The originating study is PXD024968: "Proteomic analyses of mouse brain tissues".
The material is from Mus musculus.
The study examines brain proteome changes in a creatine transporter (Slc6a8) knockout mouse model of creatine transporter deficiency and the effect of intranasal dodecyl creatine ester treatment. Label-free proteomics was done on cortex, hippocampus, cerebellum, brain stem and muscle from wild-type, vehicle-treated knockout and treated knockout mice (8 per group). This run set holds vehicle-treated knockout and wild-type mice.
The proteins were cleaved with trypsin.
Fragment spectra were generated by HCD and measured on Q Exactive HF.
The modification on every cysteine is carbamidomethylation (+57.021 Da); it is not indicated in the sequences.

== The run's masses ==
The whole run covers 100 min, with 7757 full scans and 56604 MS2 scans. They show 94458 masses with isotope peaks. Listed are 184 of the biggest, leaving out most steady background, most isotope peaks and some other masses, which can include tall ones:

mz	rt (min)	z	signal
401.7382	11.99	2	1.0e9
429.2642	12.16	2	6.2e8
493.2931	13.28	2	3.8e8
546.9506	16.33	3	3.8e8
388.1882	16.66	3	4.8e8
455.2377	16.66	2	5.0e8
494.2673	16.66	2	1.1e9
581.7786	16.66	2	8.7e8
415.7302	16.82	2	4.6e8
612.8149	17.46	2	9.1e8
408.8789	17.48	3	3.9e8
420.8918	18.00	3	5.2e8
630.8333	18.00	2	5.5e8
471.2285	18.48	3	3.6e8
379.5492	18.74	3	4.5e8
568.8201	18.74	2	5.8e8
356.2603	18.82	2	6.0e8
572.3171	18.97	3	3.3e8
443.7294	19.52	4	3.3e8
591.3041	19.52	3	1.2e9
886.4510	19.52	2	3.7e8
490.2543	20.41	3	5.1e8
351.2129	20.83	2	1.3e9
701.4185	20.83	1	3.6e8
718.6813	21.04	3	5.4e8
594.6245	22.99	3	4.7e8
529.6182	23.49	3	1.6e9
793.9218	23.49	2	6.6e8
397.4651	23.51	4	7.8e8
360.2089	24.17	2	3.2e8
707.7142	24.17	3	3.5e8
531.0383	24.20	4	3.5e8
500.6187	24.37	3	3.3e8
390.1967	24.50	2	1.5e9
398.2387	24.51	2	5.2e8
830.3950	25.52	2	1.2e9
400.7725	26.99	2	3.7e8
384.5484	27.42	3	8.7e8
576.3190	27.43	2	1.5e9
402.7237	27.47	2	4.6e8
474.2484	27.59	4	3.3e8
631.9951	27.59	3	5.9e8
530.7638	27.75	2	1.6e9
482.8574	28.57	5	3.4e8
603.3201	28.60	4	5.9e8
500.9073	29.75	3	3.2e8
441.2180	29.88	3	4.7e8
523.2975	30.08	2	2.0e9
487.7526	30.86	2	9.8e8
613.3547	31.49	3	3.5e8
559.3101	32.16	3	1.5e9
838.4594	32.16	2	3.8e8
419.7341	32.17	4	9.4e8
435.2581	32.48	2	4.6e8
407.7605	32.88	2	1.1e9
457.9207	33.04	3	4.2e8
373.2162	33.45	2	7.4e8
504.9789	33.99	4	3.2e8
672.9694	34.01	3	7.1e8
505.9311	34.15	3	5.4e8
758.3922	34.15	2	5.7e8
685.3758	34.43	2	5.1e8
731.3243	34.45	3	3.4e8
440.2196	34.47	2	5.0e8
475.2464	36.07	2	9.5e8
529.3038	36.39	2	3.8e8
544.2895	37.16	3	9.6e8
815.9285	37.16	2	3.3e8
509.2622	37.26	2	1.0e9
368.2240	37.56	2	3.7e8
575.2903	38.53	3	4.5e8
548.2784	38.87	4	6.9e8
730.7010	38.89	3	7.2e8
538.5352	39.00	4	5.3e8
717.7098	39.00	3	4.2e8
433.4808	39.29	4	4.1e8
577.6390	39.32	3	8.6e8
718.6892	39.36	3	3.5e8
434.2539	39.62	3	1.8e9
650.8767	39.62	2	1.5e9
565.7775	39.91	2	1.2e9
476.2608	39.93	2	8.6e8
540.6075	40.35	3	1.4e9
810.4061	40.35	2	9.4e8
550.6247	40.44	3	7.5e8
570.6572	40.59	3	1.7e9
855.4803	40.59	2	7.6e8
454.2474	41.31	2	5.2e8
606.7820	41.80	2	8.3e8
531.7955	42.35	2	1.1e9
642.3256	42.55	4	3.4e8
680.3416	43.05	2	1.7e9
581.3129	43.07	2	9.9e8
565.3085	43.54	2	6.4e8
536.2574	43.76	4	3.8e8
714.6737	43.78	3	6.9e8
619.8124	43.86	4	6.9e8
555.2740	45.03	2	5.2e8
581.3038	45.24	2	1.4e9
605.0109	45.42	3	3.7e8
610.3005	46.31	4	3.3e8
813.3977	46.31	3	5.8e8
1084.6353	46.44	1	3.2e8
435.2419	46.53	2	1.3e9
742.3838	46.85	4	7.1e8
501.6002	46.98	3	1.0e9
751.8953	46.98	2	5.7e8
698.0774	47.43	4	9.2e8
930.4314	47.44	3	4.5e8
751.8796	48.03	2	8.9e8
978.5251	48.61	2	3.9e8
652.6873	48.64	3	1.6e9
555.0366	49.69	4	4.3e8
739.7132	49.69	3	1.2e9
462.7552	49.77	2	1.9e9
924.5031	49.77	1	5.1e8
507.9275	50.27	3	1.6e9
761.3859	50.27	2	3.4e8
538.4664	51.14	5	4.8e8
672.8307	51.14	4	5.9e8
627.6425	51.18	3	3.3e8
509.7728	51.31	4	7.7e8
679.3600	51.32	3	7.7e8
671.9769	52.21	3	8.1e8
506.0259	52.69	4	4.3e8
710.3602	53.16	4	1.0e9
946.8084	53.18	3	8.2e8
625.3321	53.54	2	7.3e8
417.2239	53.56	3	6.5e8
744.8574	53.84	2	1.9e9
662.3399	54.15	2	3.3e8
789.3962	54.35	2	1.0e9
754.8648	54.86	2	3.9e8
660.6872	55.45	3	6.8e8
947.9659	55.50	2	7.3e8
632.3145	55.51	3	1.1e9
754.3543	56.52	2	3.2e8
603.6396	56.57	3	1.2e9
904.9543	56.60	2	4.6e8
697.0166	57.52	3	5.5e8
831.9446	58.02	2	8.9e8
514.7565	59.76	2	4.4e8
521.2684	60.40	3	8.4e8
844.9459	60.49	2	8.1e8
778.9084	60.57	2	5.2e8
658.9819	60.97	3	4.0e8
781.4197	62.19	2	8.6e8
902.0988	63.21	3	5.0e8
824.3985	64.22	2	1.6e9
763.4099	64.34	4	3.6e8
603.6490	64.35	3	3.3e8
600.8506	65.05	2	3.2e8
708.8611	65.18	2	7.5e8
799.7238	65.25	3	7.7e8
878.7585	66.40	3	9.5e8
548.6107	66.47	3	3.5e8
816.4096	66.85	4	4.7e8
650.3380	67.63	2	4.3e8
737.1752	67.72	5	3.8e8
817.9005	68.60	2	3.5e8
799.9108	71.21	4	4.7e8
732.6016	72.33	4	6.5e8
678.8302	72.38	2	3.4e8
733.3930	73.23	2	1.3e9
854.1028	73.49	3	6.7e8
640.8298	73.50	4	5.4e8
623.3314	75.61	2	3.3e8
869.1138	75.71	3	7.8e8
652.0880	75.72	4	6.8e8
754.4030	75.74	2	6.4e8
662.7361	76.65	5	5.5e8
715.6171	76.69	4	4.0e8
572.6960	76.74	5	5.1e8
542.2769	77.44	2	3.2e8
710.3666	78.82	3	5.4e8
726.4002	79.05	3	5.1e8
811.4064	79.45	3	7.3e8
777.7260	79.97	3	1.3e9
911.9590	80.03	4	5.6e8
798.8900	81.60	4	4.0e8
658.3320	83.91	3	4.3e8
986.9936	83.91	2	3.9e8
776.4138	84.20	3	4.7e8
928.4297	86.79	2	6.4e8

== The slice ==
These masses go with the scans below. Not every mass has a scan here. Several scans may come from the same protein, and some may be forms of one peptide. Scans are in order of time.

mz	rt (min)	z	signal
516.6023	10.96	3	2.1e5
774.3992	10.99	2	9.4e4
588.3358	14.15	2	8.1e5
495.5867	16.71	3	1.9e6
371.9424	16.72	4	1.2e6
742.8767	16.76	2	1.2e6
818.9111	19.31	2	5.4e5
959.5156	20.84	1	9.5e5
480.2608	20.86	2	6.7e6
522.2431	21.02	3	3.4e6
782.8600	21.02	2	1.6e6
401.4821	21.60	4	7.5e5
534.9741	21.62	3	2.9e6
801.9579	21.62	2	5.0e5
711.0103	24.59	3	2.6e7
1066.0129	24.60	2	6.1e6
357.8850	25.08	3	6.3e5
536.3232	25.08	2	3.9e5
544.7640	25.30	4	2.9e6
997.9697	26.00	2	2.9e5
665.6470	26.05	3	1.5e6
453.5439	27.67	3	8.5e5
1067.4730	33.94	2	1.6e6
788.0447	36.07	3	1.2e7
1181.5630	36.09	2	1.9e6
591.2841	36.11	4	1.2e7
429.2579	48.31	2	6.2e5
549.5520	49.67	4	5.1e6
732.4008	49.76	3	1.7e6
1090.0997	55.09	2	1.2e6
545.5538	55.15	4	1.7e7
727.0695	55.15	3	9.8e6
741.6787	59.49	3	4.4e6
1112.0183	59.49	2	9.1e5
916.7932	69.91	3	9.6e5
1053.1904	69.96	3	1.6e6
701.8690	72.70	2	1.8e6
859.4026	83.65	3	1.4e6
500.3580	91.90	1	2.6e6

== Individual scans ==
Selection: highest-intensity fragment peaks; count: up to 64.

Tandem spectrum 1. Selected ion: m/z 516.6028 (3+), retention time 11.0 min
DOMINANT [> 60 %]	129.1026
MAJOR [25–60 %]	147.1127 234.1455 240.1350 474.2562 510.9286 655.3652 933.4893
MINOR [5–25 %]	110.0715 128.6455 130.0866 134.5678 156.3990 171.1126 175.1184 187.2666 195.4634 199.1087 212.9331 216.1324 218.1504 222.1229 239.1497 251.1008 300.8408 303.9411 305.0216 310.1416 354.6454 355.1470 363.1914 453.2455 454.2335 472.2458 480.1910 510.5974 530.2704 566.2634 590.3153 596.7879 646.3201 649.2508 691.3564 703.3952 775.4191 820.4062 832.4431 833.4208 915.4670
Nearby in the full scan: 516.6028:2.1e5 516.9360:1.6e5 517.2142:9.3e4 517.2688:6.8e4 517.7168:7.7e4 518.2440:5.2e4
Rank 1: QKVDEKETNLESK (almost certain, 99%)
Source protein: Smoothelin-like protein 1 (Smtnl1, Q99LM3)
Interpreted peaks:
y1-H2O	129.10
y1-NH3	130.09
y1	147.11
y2-H2O	216.13
y2	234.15
b2-H2O	239.15
b2-NH3	240.14
y3	363.19
b4-H2O	453.25
b4-NH3	454.23
prec-H2O³⁺	510.60
prec-NH3³⁺	510.93
y9-H2O²⁺	530.27
y5	590.32
y10²⁺	596.79
y11²⁺	646.32
y6	691.36
y7	820.41

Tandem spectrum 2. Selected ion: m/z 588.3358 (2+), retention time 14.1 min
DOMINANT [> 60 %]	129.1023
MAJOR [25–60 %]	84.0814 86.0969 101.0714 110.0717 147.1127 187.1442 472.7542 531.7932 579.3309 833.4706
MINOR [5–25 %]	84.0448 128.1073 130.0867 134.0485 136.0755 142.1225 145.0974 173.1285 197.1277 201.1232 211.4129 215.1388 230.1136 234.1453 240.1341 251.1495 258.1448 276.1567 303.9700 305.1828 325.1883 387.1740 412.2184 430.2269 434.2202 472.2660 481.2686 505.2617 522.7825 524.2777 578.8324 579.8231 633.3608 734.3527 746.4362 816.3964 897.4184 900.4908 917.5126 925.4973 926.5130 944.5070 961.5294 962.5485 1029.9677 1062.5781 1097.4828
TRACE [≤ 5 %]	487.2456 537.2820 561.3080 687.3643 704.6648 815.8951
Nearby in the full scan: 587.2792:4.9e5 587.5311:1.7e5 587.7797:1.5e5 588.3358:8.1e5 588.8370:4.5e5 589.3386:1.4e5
Rank 1: ITQSLKAEASK (almost certain, 99%)
Source protein: Titin (Ttn, A2ASS6)
Interpreted peaks:
imm(E-H2O)	84.04
imm(K-NH3)	84.08
imm(L/I)	86.10
imm(Q)	101.07
y1-H2O	129.10
y1-NH3	130.09
y1	147.11
SL-CO internal	173.13
a2	187.14
b2-H2O	197.13
SL internal	201.12
b2	215.14
TQ internal	230.11
y2	234.15
y3	305.18
b3-H2O	325.19
b4-H2O	412.22
b4	430.23
y4	434.22
y9-H2O²⁺	472.27
y9-NH3²⁺	472.75
y9²⁺	481.27
y5-H2O	487.25
y5	505.26
y10-H2O²⁺	522.78
y10²⁺	531.79
prec-H2O²⁺	579.33
prec-NH3²⁺	579.82
y6	633.36
y7	746.44
y8	833.47
b9-NH3	925.50
y9-NH3	944.51
y9	961.53
y10	1062.58

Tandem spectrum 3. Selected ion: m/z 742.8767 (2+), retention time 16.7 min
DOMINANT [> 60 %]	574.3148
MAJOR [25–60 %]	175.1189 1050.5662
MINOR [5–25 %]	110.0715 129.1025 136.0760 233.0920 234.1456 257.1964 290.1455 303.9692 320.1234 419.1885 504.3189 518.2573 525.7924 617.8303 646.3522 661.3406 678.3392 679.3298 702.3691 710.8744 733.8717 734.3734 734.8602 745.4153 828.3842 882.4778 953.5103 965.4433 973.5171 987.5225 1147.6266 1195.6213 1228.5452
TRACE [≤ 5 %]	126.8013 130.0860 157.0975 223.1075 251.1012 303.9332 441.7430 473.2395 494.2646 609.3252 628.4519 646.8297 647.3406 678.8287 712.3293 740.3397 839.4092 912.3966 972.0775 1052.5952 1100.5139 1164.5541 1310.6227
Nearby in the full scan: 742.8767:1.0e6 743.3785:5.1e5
Rank 1: YSSPPAHVKVEDR (almost certain, 99%)
Source protein: Titin (Ttn, A2ASS6)
Interpreted peaks:
imm(H)	110.07
imm(Y)	136.08
y1	175.12
a2	223.11
b2-H2O	233.09
b2	251.10
y2	290.15
b3-H2O	320.12
y3	419.19
y7²⁺	441.74
y4	518.26
y9²⁺	525.79
y10²⁺	574.31
y11-NH3²⁺	609.33
y11²⁺	617.83
y5	646.35
b12-H2O²⁺	646.83
y12²⁺	661.34
prec-H2O²⁺	733.87
prec-NH3²⁺	734.37
b7	740.34
y6	745.42
b8	839.41
y7	882.48
y8	953.51
y9	1050.57
y10	1147.63
b11	1195.62
b12	1310.62

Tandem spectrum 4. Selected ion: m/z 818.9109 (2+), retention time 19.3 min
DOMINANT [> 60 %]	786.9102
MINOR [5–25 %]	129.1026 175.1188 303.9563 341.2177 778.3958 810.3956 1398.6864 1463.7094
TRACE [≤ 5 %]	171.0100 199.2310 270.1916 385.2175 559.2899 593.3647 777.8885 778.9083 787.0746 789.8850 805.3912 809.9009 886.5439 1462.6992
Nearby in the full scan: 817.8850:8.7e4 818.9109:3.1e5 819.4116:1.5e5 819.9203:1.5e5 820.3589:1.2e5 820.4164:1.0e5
Rank 1: IRDQYEM[+15.9949]PGKLDR (highly likely, 90%)
Source protein: Titin (Ttn, A2ASS6)
Interpreted peaks:
y1	175.12
b2	270.19
b3	385.22
prec-CH4SO²⁺	786.91
b6	805.39
prec-H2O²⁺	809.90
prec-NH3²⁺	810.40
b12	1462.70
b12+i	1463.71

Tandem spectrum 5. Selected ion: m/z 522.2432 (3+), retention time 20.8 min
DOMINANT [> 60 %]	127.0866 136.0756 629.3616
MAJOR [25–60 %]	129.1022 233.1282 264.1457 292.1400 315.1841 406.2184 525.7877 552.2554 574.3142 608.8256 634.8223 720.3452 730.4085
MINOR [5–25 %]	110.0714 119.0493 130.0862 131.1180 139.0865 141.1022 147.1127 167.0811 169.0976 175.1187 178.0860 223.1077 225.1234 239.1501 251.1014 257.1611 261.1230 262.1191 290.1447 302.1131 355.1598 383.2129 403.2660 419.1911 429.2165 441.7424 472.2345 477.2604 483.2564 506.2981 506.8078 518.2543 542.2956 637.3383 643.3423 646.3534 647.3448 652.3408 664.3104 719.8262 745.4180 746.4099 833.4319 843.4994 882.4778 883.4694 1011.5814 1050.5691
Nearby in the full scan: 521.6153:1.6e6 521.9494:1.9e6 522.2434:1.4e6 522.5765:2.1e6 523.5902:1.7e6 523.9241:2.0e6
Compared with scan 3, the neutral mass is about 79.97 Da heavier. Recurring here: that scan's y4, y5, y6, y7, y7²⁺, y9, y9²⁺ and y10²⁺.
Rank 1: YSS[+79.9663]PPAHVKVEDR (almost certain, 99%)
Source protein: Titin (Ttn, A2ASS6)
Interpreted peaks:
imm(H)	110.07
imm(Y)	136.08
y1	175.12
a2	223.11
b2	251.10
y2	290.14
y10³⁺	383.21
y3	419.19
y7²⁺	441.74
y8²⁺	477.26
y4	518.25
y9²⁺	525.79
y10²⁺	574.31
y11-H3PO4²⁺	608.83
y5	646.35
y12-H3PO4²⁺	652.34
y6	745.42
y7	882.48
y9	1050.57

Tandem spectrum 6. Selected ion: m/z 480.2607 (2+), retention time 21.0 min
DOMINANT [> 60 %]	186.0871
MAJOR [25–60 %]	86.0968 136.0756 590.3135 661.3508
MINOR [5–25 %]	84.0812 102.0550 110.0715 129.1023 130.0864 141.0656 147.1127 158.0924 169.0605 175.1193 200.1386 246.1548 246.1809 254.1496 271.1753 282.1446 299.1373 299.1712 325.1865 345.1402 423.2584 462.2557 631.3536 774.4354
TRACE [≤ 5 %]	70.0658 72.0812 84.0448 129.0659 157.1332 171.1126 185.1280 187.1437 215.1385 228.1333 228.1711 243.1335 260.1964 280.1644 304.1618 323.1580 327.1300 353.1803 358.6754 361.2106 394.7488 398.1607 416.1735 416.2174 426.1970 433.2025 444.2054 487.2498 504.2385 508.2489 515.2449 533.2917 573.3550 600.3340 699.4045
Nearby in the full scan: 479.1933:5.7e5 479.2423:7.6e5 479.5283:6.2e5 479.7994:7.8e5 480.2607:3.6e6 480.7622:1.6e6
Rank 1: ANIAGATDVK (almost certain, 99%)
Source protein: Titin (Ttn, A2ASS6)
Interpreted peaks:
imm(V)	72.08
imm(K-NH3)	84.08
imm(L/I)	86.10
AG internal	129.07
y1-H2O	129.10
y1-NH3	130.09
y1	147.11
IA-CO internal	157.13
a2	158.09
b2-NH3	169.06
IA internal	185.13
b2	186.09
NI-CO internal	200.14
NI internal	228.13
y2-H2O	228.17
y2	246.18
a3	271.18
b3-NH3	282.14
b3	299.17
GATD internal	345.14
b4-NH3	353.18
y3	361.21
y4	462.26
y5	533.29
y6	590.31
y7	661.35
y8	774.44

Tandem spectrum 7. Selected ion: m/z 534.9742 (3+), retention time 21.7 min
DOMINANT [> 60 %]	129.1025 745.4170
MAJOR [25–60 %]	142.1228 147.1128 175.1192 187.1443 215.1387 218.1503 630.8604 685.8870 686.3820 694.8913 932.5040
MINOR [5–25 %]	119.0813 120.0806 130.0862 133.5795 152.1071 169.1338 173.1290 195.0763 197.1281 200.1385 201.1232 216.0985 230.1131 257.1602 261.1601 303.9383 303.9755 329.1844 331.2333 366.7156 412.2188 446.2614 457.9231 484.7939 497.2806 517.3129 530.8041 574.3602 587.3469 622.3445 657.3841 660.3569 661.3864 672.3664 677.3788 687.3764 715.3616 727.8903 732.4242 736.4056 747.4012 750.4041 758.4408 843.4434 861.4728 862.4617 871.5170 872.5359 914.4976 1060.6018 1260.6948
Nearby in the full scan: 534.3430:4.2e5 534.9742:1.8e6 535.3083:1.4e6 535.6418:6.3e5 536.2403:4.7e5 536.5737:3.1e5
Relative to scan 2, this peptide measures about 427.24 Da heavier. The peaks in common include that scan's b2 and y1. Moved by the same mass: scan 2's y2 to 661.39 (y6 here), y3 to 732.42 (y7 here), y4 to 861.47 (y8 here), y5 to 932.50 (y9 here), y6 to 1060.60 (y10 here).
Rank 1: ITQSLKAEASKDIAK (almost certain, 99%)
Source protein: Titin (Ttn, A2ASS6)
Interpreted peaks:
y1-H2O	129.10
y1-NH3	130.09
y1	147.11
a2	187.14
b2-H2O	197.13
y2-H2O	200.14
y2-NH3	201.12
b2	215.14
QS internal	216.10
y2	218.15
TQ internal	230.11
QSL internal	329.18
y3	331.23
y7²⁺	366.72
b4-H2O	412.22
y4	446.26
y14³⁺	497.28
y10²⁺	530.80
y5	574.36
y11²⁺	587.35
y12-NH3²⁺	622.34
y12²⁺	630.86
y6	661.39
y13-H2O²⁺	685.89
y13-NH3²⁺	686.38
y13²⁺	694.89
y7	732.42
y14-H2O²⁺	736.41
y14²⁺	745.42
y8	861.47
y9-H2O	914.50
y9	932.50
y10	1060.60

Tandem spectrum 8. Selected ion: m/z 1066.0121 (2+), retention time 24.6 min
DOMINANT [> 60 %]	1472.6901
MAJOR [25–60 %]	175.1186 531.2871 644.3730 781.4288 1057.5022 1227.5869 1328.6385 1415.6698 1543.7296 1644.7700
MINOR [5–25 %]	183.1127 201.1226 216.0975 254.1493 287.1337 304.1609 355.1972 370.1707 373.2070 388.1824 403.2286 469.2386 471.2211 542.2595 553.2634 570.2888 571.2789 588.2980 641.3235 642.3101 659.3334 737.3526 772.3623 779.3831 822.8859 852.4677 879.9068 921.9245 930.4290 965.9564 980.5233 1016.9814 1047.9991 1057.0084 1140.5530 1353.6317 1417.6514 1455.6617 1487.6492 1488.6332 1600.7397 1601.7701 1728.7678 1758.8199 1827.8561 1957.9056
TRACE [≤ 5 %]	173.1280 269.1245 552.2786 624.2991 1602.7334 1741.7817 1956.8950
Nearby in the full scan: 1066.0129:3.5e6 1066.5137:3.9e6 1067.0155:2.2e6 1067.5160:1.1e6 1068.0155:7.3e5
Rank 1: VTATNTAGSTSCQAHLQVER (almost certain, 99%)
Source protein: Titin (Ttn, A2ASS6)
Interpreted peaks:
a2	173.13
y1	175.12
b2-H2O	183.11
b2	201.12
TN internal	216.10
b3-H2O	254.15
y2-NH3	287.13
y2	304.16
b4-H2O	355.20
b4	373.21
TATN internal	388.18
y3	403.23
b5-H2O	469.24
y4	531.29
b6-H2O	570.29
b6	588.30
b7-H2O	641.32
b7-NH3	642.31
y5	644.37
b7	659.33
y14²⁺	772.36
y6	781.43
y15²⁺	822.89
y7	852.47
y16²⁺	879.91
y17-NH3²⁺	921.92
y17²⁺	930.43
y18²⁺	965.96
y8	980.52
prec-H2O²⁺	1057.01
prec-NH3²⁺	1057.50
y9	1140.55
y10	1227.59
y11	1328.64
y12	1415.67
y13-NH3	1455.66
y13	1472.69
b15	1487.65
y14	1543.73
b16	1600.74
y15	1644.77
y16-NH3	1741.78
y16	1758.82
b18	1827.86
b19	1956.90
b19+i	1957.91

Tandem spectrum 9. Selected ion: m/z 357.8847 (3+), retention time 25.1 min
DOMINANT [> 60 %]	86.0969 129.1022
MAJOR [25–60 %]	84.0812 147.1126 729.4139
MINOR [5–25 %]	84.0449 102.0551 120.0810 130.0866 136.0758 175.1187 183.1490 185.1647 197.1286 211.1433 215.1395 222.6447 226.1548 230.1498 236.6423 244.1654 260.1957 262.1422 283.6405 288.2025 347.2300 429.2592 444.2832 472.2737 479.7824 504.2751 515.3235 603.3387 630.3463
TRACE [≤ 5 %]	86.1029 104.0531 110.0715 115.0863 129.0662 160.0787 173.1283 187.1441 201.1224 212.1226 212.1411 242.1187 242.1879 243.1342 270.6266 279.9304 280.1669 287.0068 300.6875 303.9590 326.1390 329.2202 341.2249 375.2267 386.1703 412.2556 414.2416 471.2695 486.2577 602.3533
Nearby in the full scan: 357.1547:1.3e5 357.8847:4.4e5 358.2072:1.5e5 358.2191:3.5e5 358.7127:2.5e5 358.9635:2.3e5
Rank 1: ITKVDAPSLK (almost certain, 99%)
Source protein: Decorin (Dcn, P28654)
Interpreted peaks:
imm(K-NH3)	84.08
imm(L/I)	86.10
y1-H2O	129.10
y1-NH3	130.09
y1	147.11
SL-CO internal	173.13
a2	187.14
b2-H2O	197.13
SL internal	201.12
TK-H2O internal	212.14
b2	215.14
y4²⁺	222.64
TK internal	230.15
y2-H2O	242.19
y2	260.20
y3-H2O	329.22
y3	347.23
y8²⁺	429.26
y4	444.28
y9-NH3²⁺	471.27
y9²⁺	479.78
y5	515.32
y6	630.35
y7	729.41

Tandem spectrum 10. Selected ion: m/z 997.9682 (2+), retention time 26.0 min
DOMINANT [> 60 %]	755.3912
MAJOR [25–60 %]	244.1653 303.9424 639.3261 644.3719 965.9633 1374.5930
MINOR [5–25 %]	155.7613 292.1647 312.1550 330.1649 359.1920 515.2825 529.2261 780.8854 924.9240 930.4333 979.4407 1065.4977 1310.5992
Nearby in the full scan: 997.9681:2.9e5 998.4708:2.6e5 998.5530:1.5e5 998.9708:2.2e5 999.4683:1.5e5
Rank 1: LSEYKSELDYM[+15.9949]SKEEK (highly likely, 90%)
Source protein: Titin (Ttn, A2ASS6)
Interpreted peaks:
b3-H2O	312.16
b3	330.16
y4-H2O	515.28
b15²⁺	924.92
y7	930.43
prec-CH4SO²⁺	965.96
b9	1065.50
y11-CH4SO	1310.60
y11	1374.59

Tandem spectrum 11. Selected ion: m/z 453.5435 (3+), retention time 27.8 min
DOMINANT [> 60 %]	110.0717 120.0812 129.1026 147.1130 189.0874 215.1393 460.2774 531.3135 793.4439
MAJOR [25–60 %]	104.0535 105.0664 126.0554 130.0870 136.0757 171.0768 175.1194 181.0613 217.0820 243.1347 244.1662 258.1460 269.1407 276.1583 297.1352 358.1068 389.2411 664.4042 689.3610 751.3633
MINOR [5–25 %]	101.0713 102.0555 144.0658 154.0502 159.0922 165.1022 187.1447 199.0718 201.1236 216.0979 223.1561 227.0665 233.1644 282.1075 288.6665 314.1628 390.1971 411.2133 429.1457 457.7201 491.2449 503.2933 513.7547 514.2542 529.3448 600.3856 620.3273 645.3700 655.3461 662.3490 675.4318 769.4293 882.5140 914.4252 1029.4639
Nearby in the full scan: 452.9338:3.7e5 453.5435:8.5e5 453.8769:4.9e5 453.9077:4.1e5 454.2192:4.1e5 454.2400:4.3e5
Rank 1: SELDYMSKEEK (almost certain, 99%)
Source protein: Titin (Ttn, A2ASS6)
Interpreted peaks:
imm(E)	102.06
imm(M)	104.05
y1-H2O	129.10
y1-NH3	130.09
imm(Y)	136.08
y1	147.11
a2	189.09
b2-H2O	199.07
b2	217.08
y2-H2O	258.15
y2	276.16
y7²⁺	457.72
y5	620.33
y6	751.36
y7	914.43
y8	1029.46

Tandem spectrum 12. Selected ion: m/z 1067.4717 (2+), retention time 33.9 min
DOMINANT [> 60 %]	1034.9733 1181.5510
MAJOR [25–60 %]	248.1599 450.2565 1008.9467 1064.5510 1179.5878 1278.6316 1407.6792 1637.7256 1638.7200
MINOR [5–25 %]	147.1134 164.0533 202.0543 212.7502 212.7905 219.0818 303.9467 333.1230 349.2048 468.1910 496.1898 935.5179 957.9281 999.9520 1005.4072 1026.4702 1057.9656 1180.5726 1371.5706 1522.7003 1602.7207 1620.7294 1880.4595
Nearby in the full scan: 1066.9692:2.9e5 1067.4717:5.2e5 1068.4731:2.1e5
Rank 1: AM[+15.9949]NYDDEVDETREVTTTK picked at isotope +1 (almost certain, 99%)
Source protein: Titin (Ttn, A2ASS6)
Interpreted peaks:
y1	147.11
b2	219.08
y2	248.16
b3	333.12
y3	349.20
y4	450.26
a4	468.19
b4	496.19
y8	935.52
y16²⁺	957.93
prec-CH4SO²⁺	1034.97
prec-H2O²⁺	1057.97
y9	1064.55
y10	1179.59
y11	1278.63
y12	1407.68
y13	1522.70
y14-NH3	1620.73
y14	1637.73
y14+i	1638.72

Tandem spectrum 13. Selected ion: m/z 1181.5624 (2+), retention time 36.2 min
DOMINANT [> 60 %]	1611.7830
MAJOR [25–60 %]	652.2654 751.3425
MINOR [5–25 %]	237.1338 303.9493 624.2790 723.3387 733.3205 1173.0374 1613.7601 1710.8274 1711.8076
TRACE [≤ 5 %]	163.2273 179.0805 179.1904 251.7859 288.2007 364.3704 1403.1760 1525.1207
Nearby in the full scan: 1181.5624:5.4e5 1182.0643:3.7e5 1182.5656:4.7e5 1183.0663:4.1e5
Rank 1: YSTYHVPTKEETSTSYAELR (about even, 60%)
Source protein: Titin (Ttn, A2ASS6), if the peptide is right
Interpreted peaks:
HV internal	237.13
y2	288.20
a5	624.28
b5	652.27
a6	723.34
b6-H2O	733.32
b6	751.34
prec-NH3²⁺	1173.04
y14	1611.78
y15	1710.83
b15	1711.81

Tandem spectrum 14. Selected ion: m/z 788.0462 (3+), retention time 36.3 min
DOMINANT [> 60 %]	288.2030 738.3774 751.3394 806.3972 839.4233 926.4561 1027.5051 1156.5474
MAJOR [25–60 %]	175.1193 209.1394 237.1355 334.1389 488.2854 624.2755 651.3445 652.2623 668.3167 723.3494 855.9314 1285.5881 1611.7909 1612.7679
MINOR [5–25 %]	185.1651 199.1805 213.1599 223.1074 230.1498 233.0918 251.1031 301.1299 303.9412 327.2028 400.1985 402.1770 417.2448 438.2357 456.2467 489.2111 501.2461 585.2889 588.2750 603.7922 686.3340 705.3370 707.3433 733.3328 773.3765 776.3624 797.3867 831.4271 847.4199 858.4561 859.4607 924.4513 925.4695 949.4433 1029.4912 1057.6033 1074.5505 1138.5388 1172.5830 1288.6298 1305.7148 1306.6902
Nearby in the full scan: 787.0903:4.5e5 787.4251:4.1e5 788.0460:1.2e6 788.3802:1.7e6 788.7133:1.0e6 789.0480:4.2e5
Rank 1: YSTYHVPTKEETSTSYAELR (almost certain, 99%)
Source protein: Titin (Ttn, A2ASS6)
Interpreted peaks:
y1	175.12
HV-CO internal	209.14
a2	223.11
TK internal	230.15
b2-H2O	233.09
HV internal	237.14
b2	251.10
y2	288.20
YH internal	301.13
PTK internal	327.20
b3-H2O	334.14
YHV internal	400.20
TYH internal	402.18
y3	417.24
PTKE internal	456.25
y4	488.29
STYH internal	489.21
TYHV internal	501.25
PTKEE internal	585.29
b10²⁺	603.79
y5	651.34
b11²⁺	668.32
PTKEET internal	686.33
y12²⁺	707.34
a6	723.35
b6-H2O	733.33
y6	738.38
b6	751.34
y14-H2O²⁺	797.39
y14²⁺	806.40
y7	839.42
y15-NH3²⁺	847.42
y15²⁺	855.93
y16²⁺	924.45
y8	926.46
b8	949.44
y9	1027.51
y10-H2O	1138.54
y10	1156.55
y11	1285.59
y14	1611.79

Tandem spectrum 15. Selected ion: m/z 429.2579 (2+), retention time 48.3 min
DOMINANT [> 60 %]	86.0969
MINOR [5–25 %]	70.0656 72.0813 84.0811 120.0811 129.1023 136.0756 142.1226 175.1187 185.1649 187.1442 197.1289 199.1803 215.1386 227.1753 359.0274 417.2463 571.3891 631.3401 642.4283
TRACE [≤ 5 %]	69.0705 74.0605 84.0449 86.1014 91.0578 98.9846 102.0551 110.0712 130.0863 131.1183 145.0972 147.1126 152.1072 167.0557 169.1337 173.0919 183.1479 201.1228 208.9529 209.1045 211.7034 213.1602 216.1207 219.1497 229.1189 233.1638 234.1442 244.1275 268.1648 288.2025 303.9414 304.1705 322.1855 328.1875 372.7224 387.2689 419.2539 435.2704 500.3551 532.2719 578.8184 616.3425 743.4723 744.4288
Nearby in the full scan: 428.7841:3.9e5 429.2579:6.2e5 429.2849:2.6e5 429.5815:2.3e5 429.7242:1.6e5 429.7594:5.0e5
Rank 1: ILVDLER (more likely than not, 70%)
Source protein: Glycogen phosphorylase, muscle form (Pygm, Q9WUB3), if the peptide is right
Interpreted peaks:
imm(V)	72.08
imm(E-H2O)	84.04
imm(L/I)	86.10
imm(E)	102.06
y1	175.12
LV-CO internal	185.16
a2	199.18
DL-CO internal	201.12
LV internal	213.16
b2	227.18
DL internal	229.12
LVD internal	328.19
y3	417.25
y4	532.27
y5	631.34
y6	744.43

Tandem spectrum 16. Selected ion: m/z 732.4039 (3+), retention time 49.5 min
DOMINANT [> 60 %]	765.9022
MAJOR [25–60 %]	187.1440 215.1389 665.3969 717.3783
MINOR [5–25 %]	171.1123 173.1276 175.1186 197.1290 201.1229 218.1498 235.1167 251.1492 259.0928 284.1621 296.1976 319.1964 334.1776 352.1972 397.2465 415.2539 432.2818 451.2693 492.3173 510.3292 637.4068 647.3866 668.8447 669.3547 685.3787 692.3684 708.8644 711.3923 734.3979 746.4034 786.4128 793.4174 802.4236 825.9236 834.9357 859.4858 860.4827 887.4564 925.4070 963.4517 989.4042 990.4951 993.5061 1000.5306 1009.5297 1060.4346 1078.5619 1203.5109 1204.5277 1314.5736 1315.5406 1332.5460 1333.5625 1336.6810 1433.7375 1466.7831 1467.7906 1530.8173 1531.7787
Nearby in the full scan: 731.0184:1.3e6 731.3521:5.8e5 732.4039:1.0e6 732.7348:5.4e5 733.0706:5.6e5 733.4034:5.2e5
Rank 1: LTVTLHPPPTETTLRPM[+15.9949]FK (highly likely, 90%)
Source protein: Titin (Ttn, A2ASS6)
Interpreted peaks:
TV-CO internal	173.13
a2	187.14
b2-H2O	197.13
TV internal	201.12
b2	215.14
HP internal	235.12
LH internal	251.15
b3-H2O	296.20
TLH internal	352.20
b4-H2O	397.25
b4	415.25
b5-H2O	510.33
a6	637.41
b6-H2O	647.39
b6	665.40
y11²⁺	668.84
y12-CH4SO²⁺	685.38
y12-NH3²⁺	708.86
y12²⁺	717.38
y13²⁺	765.90
y14-NH3²⁺	825.92
y11	1336.68
y12	1433.74
y13	1530.82

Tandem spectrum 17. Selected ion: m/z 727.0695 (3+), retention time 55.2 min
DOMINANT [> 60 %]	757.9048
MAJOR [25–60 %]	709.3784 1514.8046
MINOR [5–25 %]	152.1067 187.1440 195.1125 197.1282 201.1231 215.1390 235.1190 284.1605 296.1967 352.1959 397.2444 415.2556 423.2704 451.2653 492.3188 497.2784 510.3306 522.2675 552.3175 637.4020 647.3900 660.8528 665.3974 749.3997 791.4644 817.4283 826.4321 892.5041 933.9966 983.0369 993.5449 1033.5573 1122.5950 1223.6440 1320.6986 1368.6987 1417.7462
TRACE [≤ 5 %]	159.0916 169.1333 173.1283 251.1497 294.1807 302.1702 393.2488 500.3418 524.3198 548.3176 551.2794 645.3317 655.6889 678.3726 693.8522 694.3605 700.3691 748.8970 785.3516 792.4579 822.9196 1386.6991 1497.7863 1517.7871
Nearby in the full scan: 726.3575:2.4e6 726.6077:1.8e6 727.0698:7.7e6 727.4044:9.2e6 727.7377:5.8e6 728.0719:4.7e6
Against scan 16, the neutral mass is about 16.00 Da lighter. The peaks in common include that scan's b2, b4 and b6. Shifted by that mass, divided by the ion's charge: scan 16's y11 to 1320.70, y11²⁺ to 660.85, y12 to 1417.75, y12²⁺ to 709.38, y13 to 1514.80.
Rank 1: LTVTLHPPPTETTLRPMFK (almost certain, 99%)
Source protein: Titin (Ttn, A2ASS6)
Interpreted peaks:
TV-CO internal	173.13
a2	187.14
PP internal	195.11
b2-H2O	197.13
TV internal	201.12
b2	215.14
HP internal	235.12
LH internal	251.15
TVT-H2O internal	284.16
y2	294.18
b3-H2O	296.20
TVT internal	302.17
TLH internal	352.20
b4-H2O	397.24
b4	415.26
VTLH internal	451.27
y8²⁺	497.28
b5-H2O	510.33
y4	522.27
a6	637.40
b6-H2O	647.39
y17³⁺	655.69
y11²⁺	660.85
b6	665.40
y5	678.37
y12-H2O²⁺	700.37
y12²⁺	709.38
y13-H2O²⁺	748.90
y13-NH3²⁺	749.40
y13²⁺	757.90
y6	791.46
y14-H2O²⁺	817.43
y14²⁺	826.43
y7	892.50
y17²⁺	983.04
y8	993.54
y18²⁺	1033.56
y9	1122.60
y10	1223.64
y11	1320.70
y12	1417.75
y13-NH3	1497.79
y13	1514.80

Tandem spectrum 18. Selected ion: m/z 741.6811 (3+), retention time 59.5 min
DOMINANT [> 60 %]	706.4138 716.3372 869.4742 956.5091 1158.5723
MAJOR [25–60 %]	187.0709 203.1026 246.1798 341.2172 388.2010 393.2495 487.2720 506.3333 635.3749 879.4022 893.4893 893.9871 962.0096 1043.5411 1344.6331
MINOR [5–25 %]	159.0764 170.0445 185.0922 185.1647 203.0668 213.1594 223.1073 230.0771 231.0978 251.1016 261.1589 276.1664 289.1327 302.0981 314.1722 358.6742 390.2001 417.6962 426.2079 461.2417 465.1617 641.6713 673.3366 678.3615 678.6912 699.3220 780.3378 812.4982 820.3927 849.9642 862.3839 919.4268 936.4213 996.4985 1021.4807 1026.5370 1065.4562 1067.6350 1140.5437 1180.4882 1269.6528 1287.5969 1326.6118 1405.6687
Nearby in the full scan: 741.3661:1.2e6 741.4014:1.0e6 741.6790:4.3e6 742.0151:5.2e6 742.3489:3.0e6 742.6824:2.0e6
Rank 1: CKVVNDYGEDSSYAELFVK (almost certain, 99%)
Source protein: Titin (Ttn, A2ASS6)
Interpreted peaks:
GE-CO internal	159.08
GE internal	187.07
DS internal	203.07
SY-CO internal	223.11
ND internal	230.08
y2	246.18
SY internal	251.10
LF internal	261.16
b2	289.13
GED internal	302.10
AEL internal	314.17
b6²⁺	358.67
b3	388.20
ELF internal	390.20
y3	393.25
AELF internal	461.24
DYGE internal	465.16
b4	487.27
y4	506.33
y5	635.37
y6	706.41
b6	716.34
b7-NH3	862.38
y7	869.47
b7	879.40
b8	936.42
y8	956.51
y9	1043.54
b9	1065.46
y10-H2O	1140.54
y10	1158.57
b10	1180.49
y11	1287.60
y12-H2O	1326.61
y12	1344.63

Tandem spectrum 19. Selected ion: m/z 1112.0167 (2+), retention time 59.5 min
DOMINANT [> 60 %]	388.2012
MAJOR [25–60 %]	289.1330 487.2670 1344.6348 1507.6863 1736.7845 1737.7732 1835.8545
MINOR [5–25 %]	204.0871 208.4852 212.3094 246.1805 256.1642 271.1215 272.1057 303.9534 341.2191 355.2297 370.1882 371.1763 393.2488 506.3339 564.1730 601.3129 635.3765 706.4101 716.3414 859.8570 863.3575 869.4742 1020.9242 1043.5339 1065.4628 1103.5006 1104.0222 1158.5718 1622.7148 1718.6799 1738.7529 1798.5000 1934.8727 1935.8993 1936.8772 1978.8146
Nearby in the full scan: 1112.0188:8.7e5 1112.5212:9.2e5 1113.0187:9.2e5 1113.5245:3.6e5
The same neutral mass as scan 18, in a different charge state and at about the same time. The peaks in common include scan 18's y3, y4, y5, y6, y7, y9, y10 and y12.
Rank 1: CKVVNDYGEDSSYAELFVK (almost certain, 99%)
Source protein: Titin (Ttn, A2ASS6)
Interpreted peaks:
y2	246.18
b2-H2O	271.12
b2-NH3	272.11
b2	289.13
b3-H2O	370.19
b3-NH3	371.18
b3	388.20
y3	393.25
b4	487.27
y4	506.33
b5	601.31
y5	635.38
y6	706.41
b6	716.34
y7	869.47
y9	1043.53
b9	1065.46
prec-NH3²⁺	1103.50
y10	1158.57
y12	1344.63
y13	1507.69
y14	1622.71
y15	1736.78
y15+i	1737.77
y16	1835.85
y17	1934.87

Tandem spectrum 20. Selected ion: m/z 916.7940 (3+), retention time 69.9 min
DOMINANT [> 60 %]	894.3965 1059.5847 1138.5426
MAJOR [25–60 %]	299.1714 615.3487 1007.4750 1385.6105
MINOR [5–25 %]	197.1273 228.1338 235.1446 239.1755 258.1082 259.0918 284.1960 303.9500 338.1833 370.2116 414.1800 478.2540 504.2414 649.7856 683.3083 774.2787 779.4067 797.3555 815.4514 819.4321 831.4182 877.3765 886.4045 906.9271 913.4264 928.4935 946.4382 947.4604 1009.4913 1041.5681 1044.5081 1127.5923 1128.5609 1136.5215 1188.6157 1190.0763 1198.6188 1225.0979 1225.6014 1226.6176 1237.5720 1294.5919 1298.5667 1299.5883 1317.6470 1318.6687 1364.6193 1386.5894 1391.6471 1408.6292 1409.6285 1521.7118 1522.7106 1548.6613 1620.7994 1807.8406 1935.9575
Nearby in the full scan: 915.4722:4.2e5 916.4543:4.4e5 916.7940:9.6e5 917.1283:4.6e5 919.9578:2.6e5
Rank 1: ANIAGATDVKWVLN[+0.9840]GTELPNSEEYR (more likely than not, 80%); alternatively ANIAGATDVKWVLNGTELPNSEEYR picked at isotope +1 (less likely, 10%)
Source protein: Titin (Ttn, A2ASS6)
Interpreted peaks for the leading candidate:
b3	299.17
y2	338.18
b4	370.21
y8²⁺	504.24
y5	683.31
y6	797.36
y7-NH3	877.38
y7	894.40
y8	1007.48
y17-NH3²⁺	1009.49
b11	1127.59
y9	1136.52
y21²⁺	1190.08
y22²⁺	1225.60
y10	1237.57
y11	1294.59
y12	1409.63
y13	1522.71
y15	1807.84
y16	1935.96

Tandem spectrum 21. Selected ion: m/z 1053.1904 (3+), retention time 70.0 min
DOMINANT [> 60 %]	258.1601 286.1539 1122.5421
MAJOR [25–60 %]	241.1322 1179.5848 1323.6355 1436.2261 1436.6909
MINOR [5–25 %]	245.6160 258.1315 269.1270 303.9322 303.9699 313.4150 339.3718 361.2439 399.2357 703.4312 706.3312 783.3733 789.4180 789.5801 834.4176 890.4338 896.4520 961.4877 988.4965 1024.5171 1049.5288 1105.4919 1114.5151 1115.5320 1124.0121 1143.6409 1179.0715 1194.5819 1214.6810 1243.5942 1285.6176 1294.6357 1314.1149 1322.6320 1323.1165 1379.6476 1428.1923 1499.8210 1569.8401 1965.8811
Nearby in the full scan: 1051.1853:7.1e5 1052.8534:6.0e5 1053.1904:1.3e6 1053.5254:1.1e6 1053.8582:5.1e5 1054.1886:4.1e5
Rank 1: WVLNGTELPNSEEYRYGVSGSDQTLTIK picked at isotope +1 (more likely than not, 75%); alternatively WVLN[+0.9840]GTELPNSEEYRYGVSGSDQTLTIK (less likely, 15%)
Source protein: Titin (Ttn, A2ASS6)
Interpreted peaks for the leading candidate:
a2	258.16
b2	286.15
y3	361.24
b3	399.24
y6	703.43
b7-NH3	783.37
b8-NH3	896.45
y10	1049.53
y20²⁺	1122.54
y21²⁺	1179.07
b11-NH3	1194.58
y22²⁺	1243.59
y23-NH3²⁺	1285.62
y24-NH3²⁺	1314.11
y24²⁺	1322.63
b12-NH3	1323.64
y25²⁺	1379.65
y26²⁺	1436.23

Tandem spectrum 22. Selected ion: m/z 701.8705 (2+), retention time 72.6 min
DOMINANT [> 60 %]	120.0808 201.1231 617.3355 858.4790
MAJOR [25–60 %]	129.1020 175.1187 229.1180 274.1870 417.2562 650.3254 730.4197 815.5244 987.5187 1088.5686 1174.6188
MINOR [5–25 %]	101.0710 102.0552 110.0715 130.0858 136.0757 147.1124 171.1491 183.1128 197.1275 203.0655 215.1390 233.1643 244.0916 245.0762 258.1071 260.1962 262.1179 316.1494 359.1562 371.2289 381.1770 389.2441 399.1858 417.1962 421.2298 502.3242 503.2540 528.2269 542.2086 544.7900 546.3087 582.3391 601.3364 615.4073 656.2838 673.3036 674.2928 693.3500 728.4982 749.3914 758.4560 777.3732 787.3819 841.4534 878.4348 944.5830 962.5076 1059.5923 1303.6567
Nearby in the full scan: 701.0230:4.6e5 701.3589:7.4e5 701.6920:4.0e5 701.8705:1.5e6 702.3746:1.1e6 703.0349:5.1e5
Rank 1: VEDDESLLLELK (almost certain, 99%)
Source protein: Caveolae-associated protein 4 (Cavin4, A2AMM0)
Interpreted peaks:
imm(E)	102.06
y1-H2O	129.10
y1-NH3	130.09
y1	147.11
a2	201.12
b2	229.12
y2	260.20
a3	316.15
y3-H2O	371.23
y3	389.24
y4	502.32
y5	615.41
prec-NH3²⁺	693.35
y6	728.50
y7	815.52
y9	1059.59
y10	1174.62
y11	1303.66

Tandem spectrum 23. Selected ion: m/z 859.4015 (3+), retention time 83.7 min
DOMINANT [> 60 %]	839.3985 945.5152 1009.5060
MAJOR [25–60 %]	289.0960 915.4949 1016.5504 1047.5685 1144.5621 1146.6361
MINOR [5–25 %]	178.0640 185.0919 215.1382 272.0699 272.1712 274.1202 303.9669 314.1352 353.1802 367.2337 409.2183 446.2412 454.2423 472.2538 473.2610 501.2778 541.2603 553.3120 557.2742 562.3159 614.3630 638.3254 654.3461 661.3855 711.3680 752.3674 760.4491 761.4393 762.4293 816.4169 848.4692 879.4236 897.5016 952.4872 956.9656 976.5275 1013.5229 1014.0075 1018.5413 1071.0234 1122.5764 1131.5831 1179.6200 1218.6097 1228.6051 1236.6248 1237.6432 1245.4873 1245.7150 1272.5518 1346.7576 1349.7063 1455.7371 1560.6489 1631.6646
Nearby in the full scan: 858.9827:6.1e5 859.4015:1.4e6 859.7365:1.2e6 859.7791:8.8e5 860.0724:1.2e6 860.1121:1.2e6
Rank 1: CQFDLTLSEELSDAPSFITQPR plus a sodium ion in place of a proton (+21.982 Da), site not determined (highly likely, 90%)
Source protein: Titin (Ttn, A2ASS6)
Interpreted peaks:
b2-NH3	272.07
y2	272.17
b2	289.10
y8²⁺	473.26
y4	501.28
y5	614.36
y7	848.47
y8	945.52
y17²⁺	956.97
y9	1016.55
y19²⁺	1071.02
y10	1131.58
y20²⁺	1144.56
y11	1218.61
b13	1560.65

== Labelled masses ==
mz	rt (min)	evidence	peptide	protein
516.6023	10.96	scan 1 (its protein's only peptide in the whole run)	QKVDEKETNLESK	Smtnl1 (rests on one peptide)
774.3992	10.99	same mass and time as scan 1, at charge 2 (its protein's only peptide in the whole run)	QKVDEKETNLESK	Smtnl1 (rests on one peptide)
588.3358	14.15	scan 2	ITQSLKAEASK	Ttn
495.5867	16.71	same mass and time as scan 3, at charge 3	YSSPPAHVKVEDR	Ttn
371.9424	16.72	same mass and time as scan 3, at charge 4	YSSPPAHVKVEDR	Ttn
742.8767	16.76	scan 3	YSSPPAHVKVEDR	Ttn
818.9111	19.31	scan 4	IRDQYEM[+15.9949]PGKLDR	Ttn
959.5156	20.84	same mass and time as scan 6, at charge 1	ANIAGATDVK	Ttn
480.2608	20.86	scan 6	ANIAGATDVK	Ttn
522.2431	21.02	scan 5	YSS[+79.9663]PPAHVKVEDR	Ttn
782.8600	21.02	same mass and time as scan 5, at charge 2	YSS[+79.9663]PPAHVKVEDR	Ttn
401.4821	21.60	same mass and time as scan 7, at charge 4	ITQSLKAEASKDIAK	Ttn
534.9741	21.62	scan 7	ITQSLKAEASKDIAK	Ttn
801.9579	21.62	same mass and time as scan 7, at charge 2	ITQSLKAEASKDIAK	Ttn
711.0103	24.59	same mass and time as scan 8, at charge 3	VTATNTAGSTSCQAHLQVER	Ttn
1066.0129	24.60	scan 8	VTATNTAGSTSCQAHLQVER	Ttn
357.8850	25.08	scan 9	ITKVDAPSLK	Dcn
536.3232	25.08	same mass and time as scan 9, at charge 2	ITKVDAPSLK	Dcn
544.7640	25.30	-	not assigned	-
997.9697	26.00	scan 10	LSEYKSELDYM[+15.9949]SKEEK	Ttn
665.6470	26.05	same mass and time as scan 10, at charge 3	LSEYKSELDYM[+15.9949]SKEEK	Ttn
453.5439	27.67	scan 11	SELDYMSKEEK	Ttn
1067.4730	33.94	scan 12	AM[+15.9949]NYDDEVDETREVTTTK picked at isotope +1	Ttn
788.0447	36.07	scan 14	YSTYHVPTKEETSTSYAELR	Ttn
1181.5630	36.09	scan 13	YSTYHVPTKEETSTSYAELR (uncertain)	Ttn, if the peptide is right
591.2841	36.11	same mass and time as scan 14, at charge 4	YSTYHVPTKEETSTSYAELR	Ttn
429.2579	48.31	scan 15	ILVDLER (uncertain)	Pygm, if the peptide is right
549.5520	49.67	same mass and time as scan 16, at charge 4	LTVTLHPPPTETTLRPM[+15.9949]FK	Ttn
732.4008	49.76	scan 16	LTVTLHPPPTETTLRPM[+15.9949]FK	Ttn
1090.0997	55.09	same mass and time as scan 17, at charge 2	LTVTLHPPPTETTLRPMFK	Ttn
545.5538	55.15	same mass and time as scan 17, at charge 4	LTVTLHPPPTETTLRPMFK	Ttn
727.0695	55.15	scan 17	LTVTLHPPPTETTLRPMFK	Ttn
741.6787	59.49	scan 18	CKVVNDYGEDSSYAELFVK	Ttn
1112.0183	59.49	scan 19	CKVVNDYGEDSSYAELFVK	Ttn
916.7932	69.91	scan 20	ANIAGATDVKWVLN[+0.9840]GTELPNSEEYR (uncertain)	Ttn
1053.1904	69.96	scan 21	WVLNGTELPNSEEYRYGVSGSDQTLTIK picked at isotope +1 (uncertain)	Ttn
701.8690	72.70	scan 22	VEDDESLLLELK	Cavin4
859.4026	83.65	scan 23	CQFDLTLSEELSDAPSFITQPR + a sodium ion in place of a proton (+21.982 Da) (site open)	Ttn
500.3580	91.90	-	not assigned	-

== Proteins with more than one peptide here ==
- Scans 2, 3, 4, 5, 6, 7, 8, 10, 11, 12, 14, 16, 17, 18, 19, 20, 21 and 23: 15 peptides of Titin (Ttn, A2ASS6). These scans cover residues 33010-33027, 33430-33448, 33568-33586, 33656-33675, 33794-33806, 33931-33943, 33949-33968, 34004-34019, 34509-34523, 34849-34886 and 34909-34930 of its 35213 residues. Scan 13 may belong here too.